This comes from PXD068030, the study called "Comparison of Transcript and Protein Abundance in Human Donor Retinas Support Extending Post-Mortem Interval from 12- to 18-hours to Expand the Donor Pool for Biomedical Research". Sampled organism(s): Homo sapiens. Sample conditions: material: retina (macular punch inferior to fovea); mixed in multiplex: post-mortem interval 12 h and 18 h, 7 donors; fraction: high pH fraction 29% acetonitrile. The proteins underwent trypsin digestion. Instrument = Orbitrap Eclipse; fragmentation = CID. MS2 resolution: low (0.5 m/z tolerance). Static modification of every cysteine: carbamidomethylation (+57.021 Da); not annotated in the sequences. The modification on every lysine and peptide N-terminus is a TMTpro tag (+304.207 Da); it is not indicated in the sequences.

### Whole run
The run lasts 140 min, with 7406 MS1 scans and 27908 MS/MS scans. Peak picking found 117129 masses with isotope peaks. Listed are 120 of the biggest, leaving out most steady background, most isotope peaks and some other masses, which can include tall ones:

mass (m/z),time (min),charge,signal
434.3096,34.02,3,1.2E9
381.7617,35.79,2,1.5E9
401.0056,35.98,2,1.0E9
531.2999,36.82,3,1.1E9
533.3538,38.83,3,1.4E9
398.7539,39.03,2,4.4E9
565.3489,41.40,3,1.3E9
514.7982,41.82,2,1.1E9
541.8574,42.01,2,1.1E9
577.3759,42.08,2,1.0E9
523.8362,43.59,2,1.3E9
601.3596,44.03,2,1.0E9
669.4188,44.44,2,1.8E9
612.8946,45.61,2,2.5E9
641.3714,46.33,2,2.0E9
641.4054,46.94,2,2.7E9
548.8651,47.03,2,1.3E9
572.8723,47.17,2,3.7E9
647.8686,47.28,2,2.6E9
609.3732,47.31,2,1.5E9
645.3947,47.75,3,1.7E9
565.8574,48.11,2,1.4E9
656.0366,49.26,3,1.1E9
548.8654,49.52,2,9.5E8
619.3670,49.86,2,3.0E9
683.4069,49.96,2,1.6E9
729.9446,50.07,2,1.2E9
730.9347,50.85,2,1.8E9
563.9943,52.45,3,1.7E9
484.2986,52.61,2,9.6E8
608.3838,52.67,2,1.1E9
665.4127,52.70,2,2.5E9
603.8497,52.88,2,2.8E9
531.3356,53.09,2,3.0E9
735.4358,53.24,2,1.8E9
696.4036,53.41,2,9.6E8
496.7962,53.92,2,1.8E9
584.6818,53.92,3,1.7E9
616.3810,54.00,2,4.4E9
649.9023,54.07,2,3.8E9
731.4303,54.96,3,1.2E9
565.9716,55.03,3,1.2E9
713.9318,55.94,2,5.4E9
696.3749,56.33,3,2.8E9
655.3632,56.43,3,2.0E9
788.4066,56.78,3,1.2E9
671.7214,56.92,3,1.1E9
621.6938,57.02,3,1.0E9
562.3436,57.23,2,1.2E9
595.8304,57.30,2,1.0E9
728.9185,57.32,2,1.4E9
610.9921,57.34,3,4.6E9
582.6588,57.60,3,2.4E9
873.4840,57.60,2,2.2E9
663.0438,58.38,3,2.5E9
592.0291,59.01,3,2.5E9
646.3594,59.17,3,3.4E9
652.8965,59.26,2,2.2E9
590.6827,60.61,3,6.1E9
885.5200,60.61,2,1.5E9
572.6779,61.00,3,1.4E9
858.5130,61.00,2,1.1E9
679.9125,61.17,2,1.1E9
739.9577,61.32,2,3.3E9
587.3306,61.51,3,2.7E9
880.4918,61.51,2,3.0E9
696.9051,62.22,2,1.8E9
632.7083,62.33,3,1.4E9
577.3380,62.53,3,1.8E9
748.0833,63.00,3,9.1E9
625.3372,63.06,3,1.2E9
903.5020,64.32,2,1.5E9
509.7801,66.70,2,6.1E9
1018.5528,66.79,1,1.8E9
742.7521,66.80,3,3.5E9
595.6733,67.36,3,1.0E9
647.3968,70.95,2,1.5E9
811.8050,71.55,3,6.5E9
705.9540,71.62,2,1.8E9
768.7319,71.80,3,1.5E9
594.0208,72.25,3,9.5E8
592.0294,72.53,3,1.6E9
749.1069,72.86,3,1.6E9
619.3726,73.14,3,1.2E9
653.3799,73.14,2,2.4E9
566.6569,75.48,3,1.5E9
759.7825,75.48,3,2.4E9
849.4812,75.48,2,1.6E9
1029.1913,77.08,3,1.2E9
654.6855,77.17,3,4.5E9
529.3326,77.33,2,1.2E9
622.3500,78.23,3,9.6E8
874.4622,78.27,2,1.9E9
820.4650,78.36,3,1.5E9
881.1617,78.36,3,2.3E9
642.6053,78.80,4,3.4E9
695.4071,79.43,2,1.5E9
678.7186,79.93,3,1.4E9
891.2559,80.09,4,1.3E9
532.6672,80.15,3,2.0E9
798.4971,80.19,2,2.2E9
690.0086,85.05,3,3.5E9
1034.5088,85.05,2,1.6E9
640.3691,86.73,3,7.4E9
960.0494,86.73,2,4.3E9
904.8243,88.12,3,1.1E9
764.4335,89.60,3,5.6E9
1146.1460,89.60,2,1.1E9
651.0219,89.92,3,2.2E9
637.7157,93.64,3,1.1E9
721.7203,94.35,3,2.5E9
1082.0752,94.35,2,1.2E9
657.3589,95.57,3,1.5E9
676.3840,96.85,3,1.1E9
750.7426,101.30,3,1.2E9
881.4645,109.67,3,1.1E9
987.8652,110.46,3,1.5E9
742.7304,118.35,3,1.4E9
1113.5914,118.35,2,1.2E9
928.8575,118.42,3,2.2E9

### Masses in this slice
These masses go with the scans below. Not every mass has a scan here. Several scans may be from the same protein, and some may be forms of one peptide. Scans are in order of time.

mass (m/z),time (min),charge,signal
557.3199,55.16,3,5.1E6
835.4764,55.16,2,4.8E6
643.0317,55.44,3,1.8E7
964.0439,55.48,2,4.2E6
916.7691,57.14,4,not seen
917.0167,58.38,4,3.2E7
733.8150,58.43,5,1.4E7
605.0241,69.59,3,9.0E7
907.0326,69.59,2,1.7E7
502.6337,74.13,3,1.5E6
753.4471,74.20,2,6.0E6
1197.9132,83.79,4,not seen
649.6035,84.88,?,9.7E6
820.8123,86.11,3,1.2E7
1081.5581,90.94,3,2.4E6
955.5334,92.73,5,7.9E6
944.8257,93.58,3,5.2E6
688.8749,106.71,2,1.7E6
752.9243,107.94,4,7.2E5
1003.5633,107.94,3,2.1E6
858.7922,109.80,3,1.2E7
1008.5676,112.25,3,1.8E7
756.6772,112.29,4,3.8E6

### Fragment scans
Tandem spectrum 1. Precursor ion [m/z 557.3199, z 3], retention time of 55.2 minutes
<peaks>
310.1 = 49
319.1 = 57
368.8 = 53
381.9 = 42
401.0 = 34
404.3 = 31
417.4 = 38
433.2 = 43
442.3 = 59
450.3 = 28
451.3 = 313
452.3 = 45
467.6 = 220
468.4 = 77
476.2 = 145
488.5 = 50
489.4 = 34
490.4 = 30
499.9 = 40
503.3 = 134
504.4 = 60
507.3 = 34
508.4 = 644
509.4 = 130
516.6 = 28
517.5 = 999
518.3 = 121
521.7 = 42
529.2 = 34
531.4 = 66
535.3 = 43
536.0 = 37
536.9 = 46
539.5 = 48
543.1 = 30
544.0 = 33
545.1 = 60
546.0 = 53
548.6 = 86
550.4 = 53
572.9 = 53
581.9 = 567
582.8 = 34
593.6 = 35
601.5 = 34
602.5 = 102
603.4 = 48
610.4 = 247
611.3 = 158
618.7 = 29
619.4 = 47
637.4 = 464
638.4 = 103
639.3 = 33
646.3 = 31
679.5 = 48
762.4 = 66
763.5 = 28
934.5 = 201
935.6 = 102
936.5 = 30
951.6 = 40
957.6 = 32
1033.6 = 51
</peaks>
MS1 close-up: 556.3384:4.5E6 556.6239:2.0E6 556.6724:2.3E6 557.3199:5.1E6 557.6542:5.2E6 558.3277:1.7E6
Fragment matches: 451.3 is y1+, 452.3 is y1+ iso1, 467.6 is b6++, 503.3 is a2+, 508.4 is y2+, 509.4 is y2+ iso1, 517.5 is b7++, 531.4 is b2+, 581.9 is b8++, 602.5 is b3+, 603.4 is b3+ iso1, 610.4 is b9++, 619.4 is y3-H2O+, 637.4 is y3+, 638.4 is y3+ iso1, 762.4 is b4+, 763.5 is b4+ iso1, 934.5 is b6+, 935.6 is b6+ iso1, 1033.6 is b7+
Interpretation: LLACGDVEGK [secure]
Source protein: CWF19-like protein 1 (CWF19L1, Q69YN2)

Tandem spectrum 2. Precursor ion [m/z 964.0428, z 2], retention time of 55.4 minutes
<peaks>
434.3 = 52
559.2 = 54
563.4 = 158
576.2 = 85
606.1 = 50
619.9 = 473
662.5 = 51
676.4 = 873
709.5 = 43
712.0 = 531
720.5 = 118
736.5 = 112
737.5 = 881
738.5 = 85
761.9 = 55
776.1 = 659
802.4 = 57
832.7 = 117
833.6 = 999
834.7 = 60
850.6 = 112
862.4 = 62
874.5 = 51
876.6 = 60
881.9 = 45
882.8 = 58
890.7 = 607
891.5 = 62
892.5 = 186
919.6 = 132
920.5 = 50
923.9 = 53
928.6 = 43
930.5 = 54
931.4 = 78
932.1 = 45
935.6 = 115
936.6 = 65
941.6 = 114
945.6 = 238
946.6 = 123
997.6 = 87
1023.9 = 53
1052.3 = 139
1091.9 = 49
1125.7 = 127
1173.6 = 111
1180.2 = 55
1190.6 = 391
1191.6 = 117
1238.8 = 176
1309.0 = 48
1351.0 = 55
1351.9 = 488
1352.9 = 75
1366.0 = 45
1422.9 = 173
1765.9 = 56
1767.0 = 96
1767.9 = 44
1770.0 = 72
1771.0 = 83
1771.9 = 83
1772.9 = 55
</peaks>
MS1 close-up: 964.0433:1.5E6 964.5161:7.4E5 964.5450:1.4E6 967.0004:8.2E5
Fragment matches: 559.2 is y5-NH3+, 576.2 is y5+, 619.9 is b5++, 676.4 is b6++, 709.5 is a1+, 712.0 is b7++, 737.5 is b1+, 738.5 is b1+ iso1, 776.1 is b8++, 802.4 is y7+, 833.6 is b9++, 890.7 is b10++, 930.5 is y8+, 997.6 is b3+, 1125.7 is b4+, 1173.6 is y10-NH3+, 1190.6 is y10+, 1191.6 is y10+ iso1, 1238.8 is b5+, 1351.9 is b6+, 1352.9 is b6+ iso1, 1422.9 is b7+
Interpretation: KPYQLIAQDNE [secure]
Source protein: Excitatory amino acid transporter 1 (SLC1A3, P43003)

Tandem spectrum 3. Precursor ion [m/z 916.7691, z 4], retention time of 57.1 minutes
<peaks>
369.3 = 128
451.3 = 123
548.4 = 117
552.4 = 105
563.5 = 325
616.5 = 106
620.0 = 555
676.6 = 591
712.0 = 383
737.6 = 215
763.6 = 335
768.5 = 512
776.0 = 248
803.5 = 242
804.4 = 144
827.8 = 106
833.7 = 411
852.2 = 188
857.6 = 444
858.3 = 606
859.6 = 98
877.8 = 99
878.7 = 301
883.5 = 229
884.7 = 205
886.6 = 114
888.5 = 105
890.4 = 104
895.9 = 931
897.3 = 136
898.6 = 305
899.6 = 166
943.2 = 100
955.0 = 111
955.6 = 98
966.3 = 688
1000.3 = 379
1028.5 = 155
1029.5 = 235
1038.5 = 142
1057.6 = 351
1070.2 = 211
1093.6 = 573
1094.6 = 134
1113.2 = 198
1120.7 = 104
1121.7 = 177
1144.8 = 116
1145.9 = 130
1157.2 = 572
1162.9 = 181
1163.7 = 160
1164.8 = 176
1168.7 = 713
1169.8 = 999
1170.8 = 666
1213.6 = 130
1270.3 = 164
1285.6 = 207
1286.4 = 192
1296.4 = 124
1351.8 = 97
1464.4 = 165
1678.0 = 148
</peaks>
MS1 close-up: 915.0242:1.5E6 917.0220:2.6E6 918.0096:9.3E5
Against scan 2, this peptide measures about 1736.98 Da heavier. The peaks in common include scan 2's b1+, b5++, b6+, b6++, b7++, b8++ and b9++.
Fragment matches: 369.3 is b1++, 451.3 is y1+, 552.4 is y2+, 563.5 is b4++, 620.0 is b5++, 676.6 is b6++, 712.0 is b7++, 737.6 is b1+, 763.6 is y8++, 768.5 is y4+, 776.0 is b8++, 833.7 is b9++, 858.3 is b14+++, 878.7 is y10++, 883.5 is y5+, 890.4 is b10++ or b15+++, 943.2 is y11++, 955.0 is b11++, 966.3 is b17+++, 1000.3 is y12++, 1038.5 is b19+++, 1057.6 is y13++, 1070.2 is b13++, 1093.6 is y7+, 1094.6 is y7+ iso1, 1121.7 is y14++, 1157.2 is y15++, 1213.6 is y16++, 1270.3 is y17++, 1351.8 is b6+, 1464.4 is y20++
Interpretation: KPYQLIAQDNETEKPIDSETK [secure]
Source protein: Excitatory amino acid transporter 1 (SLC1A3, P43003)

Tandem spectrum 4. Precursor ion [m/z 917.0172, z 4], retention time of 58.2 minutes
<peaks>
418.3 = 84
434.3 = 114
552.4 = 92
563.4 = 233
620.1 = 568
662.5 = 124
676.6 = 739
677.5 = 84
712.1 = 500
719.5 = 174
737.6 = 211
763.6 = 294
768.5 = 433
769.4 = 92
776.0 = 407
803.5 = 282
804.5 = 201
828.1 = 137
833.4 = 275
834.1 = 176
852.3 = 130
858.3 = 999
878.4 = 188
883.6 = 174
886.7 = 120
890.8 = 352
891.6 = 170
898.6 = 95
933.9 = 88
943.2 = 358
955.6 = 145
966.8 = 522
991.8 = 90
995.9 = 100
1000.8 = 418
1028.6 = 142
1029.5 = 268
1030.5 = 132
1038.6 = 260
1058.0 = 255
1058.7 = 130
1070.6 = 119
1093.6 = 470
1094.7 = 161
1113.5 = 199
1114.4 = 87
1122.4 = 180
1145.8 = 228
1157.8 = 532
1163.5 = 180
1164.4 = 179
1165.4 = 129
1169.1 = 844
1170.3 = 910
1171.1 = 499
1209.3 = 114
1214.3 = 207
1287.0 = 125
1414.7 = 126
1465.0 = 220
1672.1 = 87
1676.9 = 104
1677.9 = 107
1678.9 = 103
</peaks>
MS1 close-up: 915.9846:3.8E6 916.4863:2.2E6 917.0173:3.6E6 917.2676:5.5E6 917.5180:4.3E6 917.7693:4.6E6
Compared with scan 3, this peptide measures about 0.99 Da heavier. Shared peaks include scan 3's y4+, y5+, y7+, y8++, y10++, y11++, y12++ and y13++.
Fragment matches: 434.3 is y1-NH3+, 552.4 is y2+, 563.4 is b4++, 620.1 is b5++, 676.6 is b6++, 712.1 is b7++, 737.6 is b1+, 763.6 is y8++, 768.5 is y4+, 769.4 is y4+ iso1, 776.0 is b8++, 828.1 is y9++, 858.3 is b14+++, 878.4 is y10++, 883.6 is y5+, 890.8 is b15+++ or b10++, 943.2 is y11++, 955.6 is b11++, 966.8 is b17+++, 991.8 is y12-H2O++, 995.9 is b18+++, 1000.8 is y12++, 1058.0 is y13++, 1070.6 is b13++, 1093.6 is y7+, 1094.7 is y7+ iso1, 1122.4 is y14++, 1157.8 is y15++, 1214.3 is y16++, 1287.0 is b14++, 1465.0 is y20++
Interpretation: KPYQLIAQDN[+0.9840]ETEKPIDSETK [secure]
Source protein: Excitatory amino acid transporter 1 (SLC1A3, P43003)

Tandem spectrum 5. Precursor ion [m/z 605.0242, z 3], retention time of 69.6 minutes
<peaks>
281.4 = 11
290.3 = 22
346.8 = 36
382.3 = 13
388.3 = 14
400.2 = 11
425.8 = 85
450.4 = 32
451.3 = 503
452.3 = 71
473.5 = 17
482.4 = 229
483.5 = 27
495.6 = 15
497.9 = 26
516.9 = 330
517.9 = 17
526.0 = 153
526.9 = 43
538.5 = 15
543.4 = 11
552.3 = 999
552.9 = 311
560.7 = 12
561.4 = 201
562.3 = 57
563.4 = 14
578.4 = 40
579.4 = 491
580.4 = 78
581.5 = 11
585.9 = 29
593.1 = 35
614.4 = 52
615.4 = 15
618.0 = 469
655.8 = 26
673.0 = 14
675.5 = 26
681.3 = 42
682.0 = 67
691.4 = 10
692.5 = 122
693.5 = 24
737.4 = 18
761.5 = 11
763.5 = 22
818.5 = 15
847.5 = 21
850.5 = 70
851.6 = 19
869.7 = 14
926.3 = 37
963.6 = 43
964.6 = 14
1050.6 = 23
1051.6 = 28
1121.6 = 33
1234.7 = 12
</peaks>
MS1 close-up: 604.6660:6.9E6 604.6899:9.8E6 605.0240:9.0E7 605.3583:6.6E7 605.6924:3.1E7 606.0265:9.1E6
Fragment matches: 290.3 is y2++, 346.8 is y3++, 425.8 is y5++ or b5++, 451.3 is y1+, 452.3 is y1+ iso1, 482.4 is y6++ or b6++, 516.9 is b7-H2O++, 526.0 is b7++, 552.3 is b8-H2O++, 561.4 is y2-H2O+ or b8++, 579.4 is y2+, 618.0 is b9++, 675.5 is y3-NH3+, 682.0 is b10++, 692.5 is y3+, 693.5 is y3+ iso1, 737.4 is b4+, 763.5 is y4+, 1050.6 is b7+, 1121.6 is b8+, 1234.7 is b9+
Interpretation: SSEELLSALQK [secure]
Source protein: Unconventional myosin-VI (MYO6, Q9UM54)

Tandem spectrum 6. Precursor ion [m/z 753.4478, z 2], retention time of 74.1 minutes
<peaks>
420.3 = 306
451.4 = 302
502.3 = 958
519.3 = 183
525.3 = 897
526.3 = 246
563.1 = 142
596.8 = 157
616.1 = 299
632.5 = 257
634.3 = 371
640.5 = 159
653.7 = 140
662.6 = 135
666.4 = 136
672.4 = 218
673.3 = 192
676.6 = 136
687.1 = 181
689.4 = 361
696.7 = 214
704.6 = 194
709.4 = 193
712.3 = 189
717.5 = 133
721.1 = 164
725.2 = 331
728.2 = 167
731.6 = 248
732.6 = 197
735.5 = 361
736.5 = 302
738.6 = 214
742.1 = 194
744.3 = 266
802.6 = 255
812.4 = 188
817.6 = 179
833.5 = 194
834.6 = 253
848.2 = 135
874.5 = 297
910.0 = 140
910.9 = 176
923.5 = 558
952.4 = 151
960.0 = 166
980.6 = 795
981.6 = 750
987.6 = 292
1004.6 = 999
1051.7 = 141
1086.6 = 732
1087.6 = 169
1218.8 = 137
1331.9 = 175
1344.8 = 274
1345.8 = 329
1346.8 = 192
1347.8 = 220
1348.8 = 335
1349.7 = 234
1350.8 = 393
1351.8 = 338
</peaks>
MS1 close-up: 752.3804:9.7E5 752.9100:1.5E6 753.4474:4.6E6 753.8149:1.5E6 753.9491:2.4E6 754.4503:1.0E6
Fragment matches: 420.3 is b1+, 502.3 is y4+, 519.3 is b2+, 632.5 is b3+, 689.4 is b4+, 744.3 is precursor-H2O++, 802.6 is b5+, 817.6 is y7+, 874.5 is y8+, 987.6 is y9+, 1004.6 is b7+, 1086.6 is y10+, 1218.8 is b9+, 1331.9 is b10+
Interpretation: DVLGISDTLIR [secure]
Source protein: Cystathionine gamma-lyase (CTH, P32929)

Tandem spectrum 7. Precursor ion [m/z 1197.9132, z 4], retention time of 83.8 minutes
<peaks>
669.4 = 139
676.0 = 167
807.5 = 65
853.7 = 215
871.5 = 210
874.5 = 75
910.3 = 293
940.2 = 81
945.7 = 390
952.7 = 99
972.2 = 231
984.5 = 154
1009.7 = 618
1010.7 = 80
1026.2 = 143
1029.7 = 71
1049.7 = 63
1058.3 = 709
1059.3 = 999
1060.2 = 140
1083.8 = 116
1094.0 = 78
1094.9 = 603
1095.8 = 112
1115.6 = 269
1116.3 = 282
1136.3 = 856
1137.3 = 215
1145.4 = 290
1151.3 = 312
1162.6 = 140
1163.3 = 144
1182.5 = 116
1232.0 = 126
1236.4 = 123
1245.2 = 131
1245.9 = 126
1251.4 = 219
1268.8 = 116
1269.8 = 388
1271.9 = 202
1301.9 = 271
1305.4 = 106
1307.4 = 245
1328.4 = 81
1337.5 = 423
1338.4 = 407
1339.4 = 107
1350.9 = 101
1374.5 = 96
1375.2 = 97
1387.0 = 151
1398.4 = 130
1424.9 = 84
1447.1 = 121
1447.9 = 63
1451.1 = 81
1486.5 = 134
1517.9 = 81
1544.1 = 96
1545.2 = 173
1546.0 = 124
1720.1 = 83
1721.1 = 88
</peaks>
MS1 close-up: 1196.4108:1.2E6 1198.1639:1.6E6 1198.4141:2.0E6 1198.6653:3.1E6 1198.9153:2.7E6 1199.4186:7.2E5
Fragment matches: 669.4 is y3+, 676.0 is b7++, 853.7 is b10++, 871.5 is y5+, 910.3 is b11++, 945.7 is b12++, 952.7 is b3+, 972.2 is y12++, 984.5 is y6+, 1009.7 is b13++, 1029.7 is y13++, 1049.7 is b4+, 1058.3 is y14++, 1059.3 is b14++, 1094.9 is b15++, 1145.4 is b16++, 1236.4 is b18-H2O++, 1245.2 is b18++, 1268.8 is y9+, 1271.9 is b19-H2O++, 1350.9 is b7+, 1720.1 is y27++
Interpretation: QSKPVTTPEEIAQVATISANGDKEIGNIISDAM[+15.9949]K [secure]
Source protein: 60 kDa heat shock protein, mitochondrial (HSPD1, P10809)

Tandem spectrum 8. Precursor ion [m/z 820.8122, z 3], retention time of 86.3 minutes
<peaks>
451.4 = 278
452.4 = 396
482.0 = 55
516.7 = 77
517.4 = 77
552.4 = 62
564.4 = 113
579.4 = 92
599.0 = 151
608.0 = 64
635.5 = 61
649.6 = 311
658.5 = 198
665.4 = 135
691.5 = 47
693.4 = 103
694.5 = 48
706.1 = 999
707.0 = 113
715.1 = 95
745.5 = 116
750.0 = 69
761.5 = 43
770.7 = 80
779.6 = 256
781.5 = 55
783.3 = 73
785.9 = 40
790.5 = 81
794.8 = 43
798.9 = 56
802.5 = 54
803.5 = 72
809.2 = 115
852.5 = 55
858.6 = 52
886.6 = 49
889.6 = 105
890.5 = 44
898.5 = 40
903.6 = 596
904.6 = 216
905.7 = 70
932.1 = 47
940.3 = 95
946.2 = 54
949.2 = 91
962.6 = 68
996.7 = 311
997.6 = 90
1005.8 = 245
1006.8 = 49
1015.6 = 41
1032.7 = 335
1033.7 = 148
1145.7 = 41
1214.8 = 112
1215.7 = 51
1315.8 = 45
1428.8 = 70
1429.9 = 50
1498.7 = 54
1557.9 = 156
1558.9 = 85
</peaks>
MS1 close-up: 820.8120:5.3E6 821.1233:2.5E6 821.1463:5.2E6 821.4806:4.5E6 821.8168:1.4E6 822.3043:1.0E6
Fragment matches: 451.4 is y1+, 452.4 is y5++, 517.4 is b2+, 579.4 is y2+, 599.0 is b9-H2O++, 608.0 is b9++, 649.6 is b10-H2O++, 658.5 is b10++, 693.4 is y3+, 694.5 is y3+ iso1, 706.1 is b11-H2O++, 715.1 is b11++ or y10-H2O++, 745.5 is b4+, 770.7 is b12-H2O++, 779.6 is b12++, 781.5 is y11++, 802.5 is b5+, 858.6 is y13++, 886.6 is y5-NH3+, 903.6 is y5+, 904.6 is y5+ iso1, 996.7 is b16-H2O++, 1005.8 is b16++, 1015.6 is y6-NH3+, 1032.7 is y6+, 1033.7 is y6+ iso1, 1145.7 is y7+, 1214.8 is b9+, 1215.7 is b9+ iso1, 1315.8 is b10+, 1428.8 is b11+, 1557.9 is b12+, 1558.9 is b12+ iso1
Interpretation: IVDIGPDSLTIEPLNQK [secure]
Source protein: Unconventional myosin-VI (MYO6, Q9UM54)

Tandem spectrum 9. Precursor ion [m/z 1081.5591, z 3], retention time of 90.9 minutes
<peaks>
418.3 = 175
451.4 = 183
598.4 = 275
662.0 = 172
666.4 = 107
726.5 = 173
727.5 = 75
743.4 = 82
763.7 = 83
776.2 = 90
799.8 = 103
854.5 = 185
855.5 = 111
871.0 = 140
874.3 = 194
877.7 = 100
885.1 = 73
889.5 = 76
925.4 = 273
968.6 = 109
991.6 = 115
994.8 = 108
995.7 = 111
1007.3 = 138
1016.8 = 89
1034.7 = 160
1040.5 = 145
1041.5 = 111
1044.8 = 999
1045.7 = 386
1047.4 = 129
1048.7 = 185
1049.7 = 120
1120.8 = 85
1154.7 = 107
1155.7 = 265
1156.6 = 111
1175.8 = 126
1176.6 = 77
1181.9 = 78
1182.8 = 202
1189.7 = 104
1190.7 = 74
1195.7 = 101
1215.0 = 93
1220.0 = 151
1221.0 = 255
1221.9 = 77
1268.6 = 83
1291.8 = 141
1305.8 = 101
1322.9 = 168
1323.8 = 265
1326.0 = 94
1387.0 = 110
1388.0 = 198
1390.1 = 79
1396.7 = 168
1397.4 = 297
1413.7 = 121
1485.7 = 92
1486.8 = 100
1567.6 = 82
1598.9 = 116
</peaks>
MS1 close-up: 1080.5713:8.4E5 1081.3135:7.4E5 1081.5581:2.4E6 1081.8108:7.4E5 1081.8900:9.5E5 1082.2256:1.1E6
Fragment matches: 418.3 is b1+, 451.4 is y1+, 598.4 is y2+, 726.5 is y3+, 727.5 is y3+ iso1, 743.4 is b11++, 799.8 is b12++, 854.5 is y4+, 855.5 is y4+ iso1, 889.5 is b6+, 925.4 is y5+, 1034.7 is y14++, 1040.5 is y6+, 1041.5 is y6+ iso1, 1044.8 is b16++, 1155.7 is y7+, 1156.6 is y7+ iso1, 1175.8 is b9+, 1176.6 is b9+ iso1, 1396.7 is b22++, 1413.7 is y22++, 1485.7 is b11+, 1486.8 is b11+ iso1, 1598.9 is b12+
Interpretation: LPSTGEGTQFYLFENVDN[+0.9840]AQQFK [probable]
Source protein: Heme oxygenase 2 (HMOX2, P30519)

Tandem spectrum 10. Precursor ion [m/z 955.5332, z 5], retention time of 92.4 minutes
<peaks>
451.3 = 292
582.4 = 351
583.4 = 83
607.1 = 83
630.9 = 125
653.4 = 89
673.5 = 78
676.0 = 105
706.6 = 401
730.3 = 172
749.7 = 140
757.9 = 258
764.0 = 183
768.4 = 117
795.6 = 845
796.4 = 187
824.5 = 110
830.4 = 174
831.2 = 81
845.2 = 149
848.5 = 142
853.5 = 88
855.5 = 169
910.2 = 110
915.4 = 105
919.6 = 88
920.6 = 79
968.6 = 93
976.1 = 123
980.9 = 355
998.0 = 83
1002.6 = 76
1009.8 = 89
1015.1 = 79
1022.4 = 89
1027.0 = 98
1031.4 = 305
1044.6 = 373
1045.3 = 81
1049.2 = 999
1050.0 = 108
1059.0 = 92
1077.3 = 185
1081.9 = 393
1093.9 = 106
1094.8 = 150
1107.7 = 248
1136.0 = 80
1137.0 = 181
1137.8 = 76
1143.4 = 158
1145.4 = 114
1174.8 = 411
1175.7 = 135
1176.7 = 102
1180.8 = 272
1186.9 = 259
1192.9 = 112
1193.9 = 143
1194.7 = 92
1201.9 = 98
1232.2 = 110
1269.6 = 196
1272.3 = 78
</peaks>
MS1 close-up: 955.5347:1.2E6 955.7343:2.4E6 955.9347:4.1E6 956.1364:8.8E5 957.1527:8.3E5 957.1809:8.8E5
Against scan 7, this peptide measures about 14.99 Da lighter. The peaks in common include scan 7's b7++, b10++, b11++, b13++, b15++ and b16++.
Fragment matches: 451.3 is y1+, 582.4 is y2+, 583.4 is y2+ iso1, 653.4 is y3+, 676.0 is b7++, 768.4 is y4+, 853.5 is b10++, 855.5 is y5+, 910.2 is b11++, 968.6 is y6+, 1009.8 is b13++, 1094.8 is b15++, 1107.7 is y15++, 1143.4 is y16++, 1145.4 is b16++, 1174.8 is b25+++, 1186.9 is y17++, 1201.9 is b17++
Interpretation: QSKPVTTPEEIAQVATISAN[+0.9840]GDKEIGNIISDAMK [favoured]; or QSKPVTTPEEIAQVATISANGDKEIGN[+0.9840]IISDAMK [outside chance]
Source protein: 60 kDa heat shock protein, mitochondrial (HSPD1, P10809)

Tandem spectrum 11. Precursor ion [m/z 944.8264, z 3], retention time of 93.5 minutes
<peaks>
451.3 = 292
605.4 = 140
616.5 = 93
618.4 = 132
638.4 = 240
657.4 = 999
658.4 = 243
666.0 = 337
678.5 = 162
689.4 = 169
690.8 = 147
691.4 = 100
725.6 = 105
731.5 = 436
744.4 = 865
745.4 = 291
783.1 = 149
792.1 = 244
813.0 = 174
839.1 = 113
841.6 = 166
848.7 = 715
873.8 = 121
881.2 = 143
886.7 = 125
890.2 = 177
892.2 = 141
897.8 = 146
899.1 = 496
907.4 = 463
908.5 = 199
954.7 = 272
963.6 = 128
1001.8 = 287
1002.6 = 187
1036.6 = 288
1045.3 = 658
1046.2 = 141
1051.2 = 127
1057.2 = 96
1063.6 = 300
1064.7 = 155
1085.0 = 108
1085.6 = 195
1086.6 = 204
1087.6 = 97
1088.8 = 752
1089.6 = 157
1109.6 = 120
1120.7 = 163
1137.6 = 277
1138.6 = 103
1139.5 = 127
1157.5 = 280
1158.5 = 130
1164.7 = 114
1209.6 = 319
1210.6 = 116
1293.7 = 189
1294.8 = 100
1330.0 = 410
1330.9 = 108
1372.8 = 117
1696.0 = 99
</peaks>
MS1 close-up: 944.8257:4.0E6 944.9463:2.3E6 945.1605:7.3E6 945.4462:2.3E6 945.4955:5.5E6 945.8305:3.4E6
Fragment matches: 618.4 is b3+, 657.4 is y6+, 658.4 is y6+ iso1, 689.4 is b4+, 725.6 is b11-H2O++, 744.4 is y7+, 745.4 is y7+ iso1, 783.1 is b12-H2O++, 792.1 is b12++, 848.7 is b13++, 899.1 is b14++, 907.4 is y8+, 908.5 is y8+ iso1, 954.7 is b15-H2O++, 963.6 is b15++, 1036.6 is y9+, 1045.3 is b16++, 1063.6 is b7+, 1064.7 is b7+ iso1, 1088.8 is b17++, 1137.6 is y10+, 1138.6 is y10+ iso1, 1164.7 is b8+ or y21++, 1293.7 is b9+, 1294.8 is b9+ iso1, 1330.0 is b22++, 1696.0 is b13+
Interpretation: TVLANFLTESSDITEYSPTQGVR [probable]
Source protein: Intraflagellar transport protein 22 homolog (IFT22, Q9H7X7)

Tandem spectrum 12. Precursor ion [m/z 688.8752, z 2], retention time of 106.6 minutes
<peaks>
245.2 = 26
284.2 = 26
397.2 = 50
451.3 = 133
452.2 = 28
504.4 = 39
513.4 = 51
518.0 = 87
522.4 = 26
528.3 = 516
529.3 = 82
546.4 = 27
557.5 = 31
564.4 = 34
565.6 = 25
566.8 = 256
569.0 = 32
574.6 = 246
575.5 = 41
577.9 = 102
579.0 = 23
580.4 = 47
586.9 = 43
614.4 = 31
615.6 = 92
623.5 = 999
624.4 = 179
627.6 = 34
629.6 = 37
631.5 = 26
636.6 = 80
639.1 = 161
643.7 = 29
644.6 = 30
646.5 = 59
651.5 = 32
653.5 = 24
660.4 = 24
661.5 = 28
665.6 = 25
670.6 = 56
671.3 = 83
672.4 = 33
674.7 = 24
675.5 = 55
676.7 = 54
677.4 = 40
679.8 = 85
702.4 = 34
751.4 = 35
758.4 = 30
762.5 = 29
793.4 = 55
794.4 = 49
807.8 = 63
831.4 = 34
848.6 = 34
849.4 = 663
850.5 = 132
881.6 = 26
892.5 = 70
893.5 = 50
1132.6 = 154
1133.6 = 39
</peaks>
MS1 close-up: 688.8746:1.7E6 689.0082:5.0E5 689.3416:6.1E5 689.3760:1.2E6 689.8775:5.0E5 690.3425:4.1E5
Fragment matches: 245.2 is y2+, 528.3 is y5+, 529.3 is y5+ iso1, 675.5 is y6+, 679.8 is precursor-H2O++, 702.4 is b3+, 762.5 is y7+, 831.4 is b4-H2O+, 849.4 is b4+, 850.5 is b4+ iso1, 1132.6 is b7+, 1133.6 is b7+ iso1
Interpretation: YFSFPGELL [probable]
Source protein: Excitatory amino acid transporter 1 (SLC1A3, P43003) (or a close relative)

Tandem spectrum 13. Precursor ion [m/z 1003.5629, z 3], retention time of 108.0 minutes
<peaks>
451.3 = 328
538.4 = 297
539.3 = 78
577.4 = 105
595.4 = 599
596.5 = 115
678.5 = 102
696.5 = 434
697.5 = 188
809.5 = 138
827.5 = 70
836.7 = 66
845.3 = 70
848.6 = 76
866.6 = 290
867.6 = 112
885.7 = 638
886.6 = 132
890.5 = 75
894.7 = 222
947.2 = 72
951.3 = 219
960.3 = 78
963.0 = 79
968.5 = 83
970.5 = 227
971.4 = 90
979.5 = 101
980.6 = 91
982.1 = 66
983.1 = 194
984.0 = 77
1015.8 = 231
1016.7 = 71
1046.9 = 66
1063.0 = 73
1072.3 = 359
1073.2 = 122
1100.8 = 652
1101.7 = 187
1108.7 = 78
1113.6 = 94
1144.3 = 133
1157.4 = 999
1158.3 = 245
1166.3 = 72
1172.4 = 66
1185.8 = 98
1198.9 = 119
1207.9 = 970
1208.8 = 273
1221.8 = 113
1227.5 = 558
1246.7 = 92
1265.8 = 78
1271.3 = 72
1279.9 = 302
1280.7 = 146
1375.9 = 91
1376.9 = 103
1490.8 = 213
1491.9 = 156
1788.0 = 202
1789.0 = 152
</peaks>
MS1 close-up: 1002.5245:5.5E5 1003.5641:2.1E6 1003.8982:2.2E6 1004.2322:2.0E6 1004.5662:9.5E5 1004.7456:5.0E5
Fragment matches: 451.3 is y1+, 538.4 is y2+, 539.3 is y2+ iso1, 577.4 is y3-H2O+, 595.4 is y3+, 596.5 is y3+ iso1, 678.5 is y4-H2O+, 696.5 is y4+, 697.5 is y4+ iso1, 809.5 is y5+, 845.3 is b12++, 848.6 is y6-H2O+, 866.6 is y6+, 867.6 is y6+ iso1, 885.7 is b13-H2O++, 890.5 is b5+, 894.7 is b13++, 951.3 is b14++, 979.5 is y7+, 1015.8 is b15++, 1063.0 is b16-H2O++, 1072.3 is b16++, 1100.8 is b17++, 1108.7 is y8+, 1157.4 is b18++, 1198.9 is b19-H2O++, 1207.9 is b19++, 1221.8 is y9+, 1227.5 is b20-H2O++, 1246.7 is b8+, 1279.9 is b21++, 1375.9 is b9+, 1490.8 is b10+, 1491.9 is b10+ iso1, 1788.0 is b13+, 1789.0 is b13+ iso1
Interpretation: ILLMDLNEEDPTVLELGITGSK [secure]
Source protein: Serum paraoxonase/arylesterase 1 (PON1, P27169)

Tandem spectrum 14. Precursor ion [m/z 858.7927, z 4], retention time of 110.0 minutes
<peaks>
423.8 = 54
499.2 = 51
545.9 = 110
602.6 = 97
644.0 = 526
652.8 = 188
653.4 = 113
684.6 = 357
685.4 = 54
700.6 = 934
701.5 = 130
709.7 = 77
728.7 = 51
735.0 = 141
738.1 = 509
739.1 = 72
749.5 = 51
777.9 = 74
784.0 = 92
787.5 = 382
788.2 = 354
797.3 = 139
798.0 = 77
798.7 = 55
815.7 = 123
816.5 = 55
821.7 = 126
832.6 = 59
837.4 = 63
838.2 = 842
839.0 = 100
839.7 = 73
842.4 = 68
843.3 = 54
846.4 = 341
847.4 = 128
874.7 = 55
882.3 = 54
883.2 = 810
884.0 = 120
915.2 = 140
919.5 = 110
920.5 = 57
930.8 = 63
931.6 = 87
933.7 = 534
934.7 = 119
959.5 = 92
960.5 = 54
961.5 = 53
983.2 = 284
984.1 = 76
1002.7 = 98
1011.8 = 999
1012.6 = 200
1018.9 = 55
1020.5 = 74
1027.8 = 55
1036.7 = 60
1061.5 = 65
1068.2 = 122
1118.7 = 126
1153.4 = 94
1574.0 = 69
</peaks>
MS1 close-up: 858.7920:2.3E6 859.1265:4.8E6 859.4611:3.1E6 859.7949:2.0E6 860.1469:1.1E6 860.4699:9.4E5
Fragment matches: nothing assigned
Interpretation: none found

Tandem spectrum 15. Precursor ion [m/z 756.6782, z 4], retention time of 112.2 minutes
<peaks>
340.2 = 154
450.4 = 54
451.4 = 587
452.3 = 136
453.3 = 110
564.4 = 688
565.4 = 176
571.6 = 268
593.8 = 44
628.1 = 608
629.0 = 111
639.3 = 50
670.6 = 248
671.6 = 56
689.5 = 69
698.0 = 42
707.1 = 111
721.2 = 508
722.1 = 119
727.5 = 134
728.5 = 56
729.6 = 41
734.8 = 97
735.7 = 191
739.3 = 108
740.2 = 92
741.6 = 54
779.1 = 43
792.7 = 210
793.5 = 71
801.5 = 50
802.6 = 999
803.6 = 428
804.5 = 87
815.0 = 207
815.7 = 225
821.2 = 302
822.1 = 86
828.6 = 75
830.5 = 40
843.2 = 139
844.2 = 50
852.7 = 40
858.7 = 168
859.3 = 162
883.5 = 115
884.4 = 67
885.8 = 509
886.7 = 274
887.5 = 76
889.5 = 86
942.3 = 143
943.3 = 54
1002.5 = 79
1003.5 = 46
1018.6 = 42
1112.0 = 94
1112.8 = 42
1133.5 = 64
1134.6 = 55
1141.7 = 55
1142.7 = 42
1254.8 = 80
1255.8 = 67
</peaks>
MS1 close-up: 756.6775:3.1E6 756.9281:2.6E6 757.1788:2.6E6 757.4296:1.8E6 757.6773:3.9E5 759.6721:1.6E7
Fragment matches: 451.4 is y1+, 452.3 is y1+ iso1, 564.4 is y2+, 565.4 is y2+ iso1, 571.6 is b8++, 628.1 is b9++, 670.6 is y9++, 689.5 is b4+, 721.2 is b10++, 727.5 is y3+, 728.5 is y3+ iso1, 734.8 is y10++, 792.7 is y11++, 802.6 is b5+, 803.6 is b5+ iso1, 828.6 is y4+, 843.2 is b12++, 885.8 is y12++, 942.3 is y13++, 1112.0 is y16++, 1141.7 is b8+, 1142.7 is b8+ iso1, 1254.8 is b9+, 1255.8 is b9+ iso1
Interpretation: VDLGIPLELWDEPSVEVTYLK [secure]
Source protein: Protein canopy homolog 4 (CNPY4, Q8N129)

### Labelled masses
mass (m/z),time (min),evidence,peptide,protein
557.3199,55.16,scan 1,LLACGDVEGK,CWF19L1
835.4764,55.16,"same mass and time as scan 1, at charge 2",LLACGDVEGK,CWF19L1
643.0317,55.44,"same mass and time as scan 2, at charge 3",KPYQLIAQDNE,SLC1A3
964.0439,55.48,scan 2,KPYQLIAQDNE,SLC1A3
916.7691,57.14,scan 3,KPYQLIAQDNETEKPIDSETK,SLC1A3
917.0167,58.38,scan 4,KPYQLIAQDN[+0.9840]ETEKPIDSETK,SLC1A3
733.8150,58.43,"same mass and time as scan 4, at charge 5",KPYQLIAQDN[+0.9840]ETEKPIDSETK,SLC1A3
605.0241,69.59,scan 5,SSEELLSALQK,MYO6
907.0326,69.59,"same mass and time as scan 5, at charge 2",SSEELLSALQK,MYO6
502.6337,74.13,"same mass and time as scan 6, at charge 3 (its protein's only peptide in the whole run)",DVLGISDTLIR,CTH (rests on one peptide)
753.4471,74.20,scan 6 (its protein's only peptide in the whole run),DVLGISDTLIR,CTH (rests on one peptide)
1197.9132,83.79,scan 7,QSKPVTTPEEIAQVATISANGDKEIGNIISDAM[+15.9949]K,HSPD1
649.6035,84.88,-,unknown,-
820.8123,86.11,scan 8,IVDIGPDSLTIEPLNQK,MYO6
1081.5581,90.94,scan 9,LPSTGEGTQFYLFENVDN[+0.9840]AQQFK,HMOX2
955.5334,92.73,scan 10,QSKPVTTPEEIAQVATISAN[+0.9840]GDKEIGNIISDAMK (site uncertain),HSPD1
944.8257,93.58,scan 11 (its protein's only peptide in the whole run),TVLANFLTESSDITEYSPTQGVR,IFT22 (rests on one peptide)
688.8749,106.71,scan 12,YFSFPGELL,SLC1A3 (or a close relative)
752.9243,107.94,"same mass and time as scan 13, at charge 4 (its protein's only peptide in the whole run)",ILLMDLNEEDPTVLELGITGSK,PON1 (rests on one peptide)
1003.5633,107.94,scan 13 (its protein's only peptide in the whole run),ILLMDLNEEDPTVLELGITGSK,PON1 (rests on one peptide)
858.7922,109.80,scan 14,unknown,-
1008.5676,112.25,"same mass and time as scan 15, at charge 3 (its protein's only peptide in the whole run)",VDLGIPLELWDEPSVEVTYLK,CNPY4 (rests on one peptide)
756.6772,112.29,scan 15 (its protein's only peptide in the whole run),VDLGIPLELWDEPSVEVTYLK,CNPY4 (rests on one peptide)

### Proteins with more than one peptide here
- Scans 2, 3, 4 and 12: 3 peptides of Excitatory amino acid transporter 1 (SLC1A3, P43003). These scans cover residues 80-88 and 521-541 of its 542 residues. 1 of the peptides could also come from a close relative.
- Scans 5 and 8: 2 peptides of Unconventional myosin-VI (MYO6, Q9UM54). These scans cover residues 21-37 and 905-915 of its 1294 residues.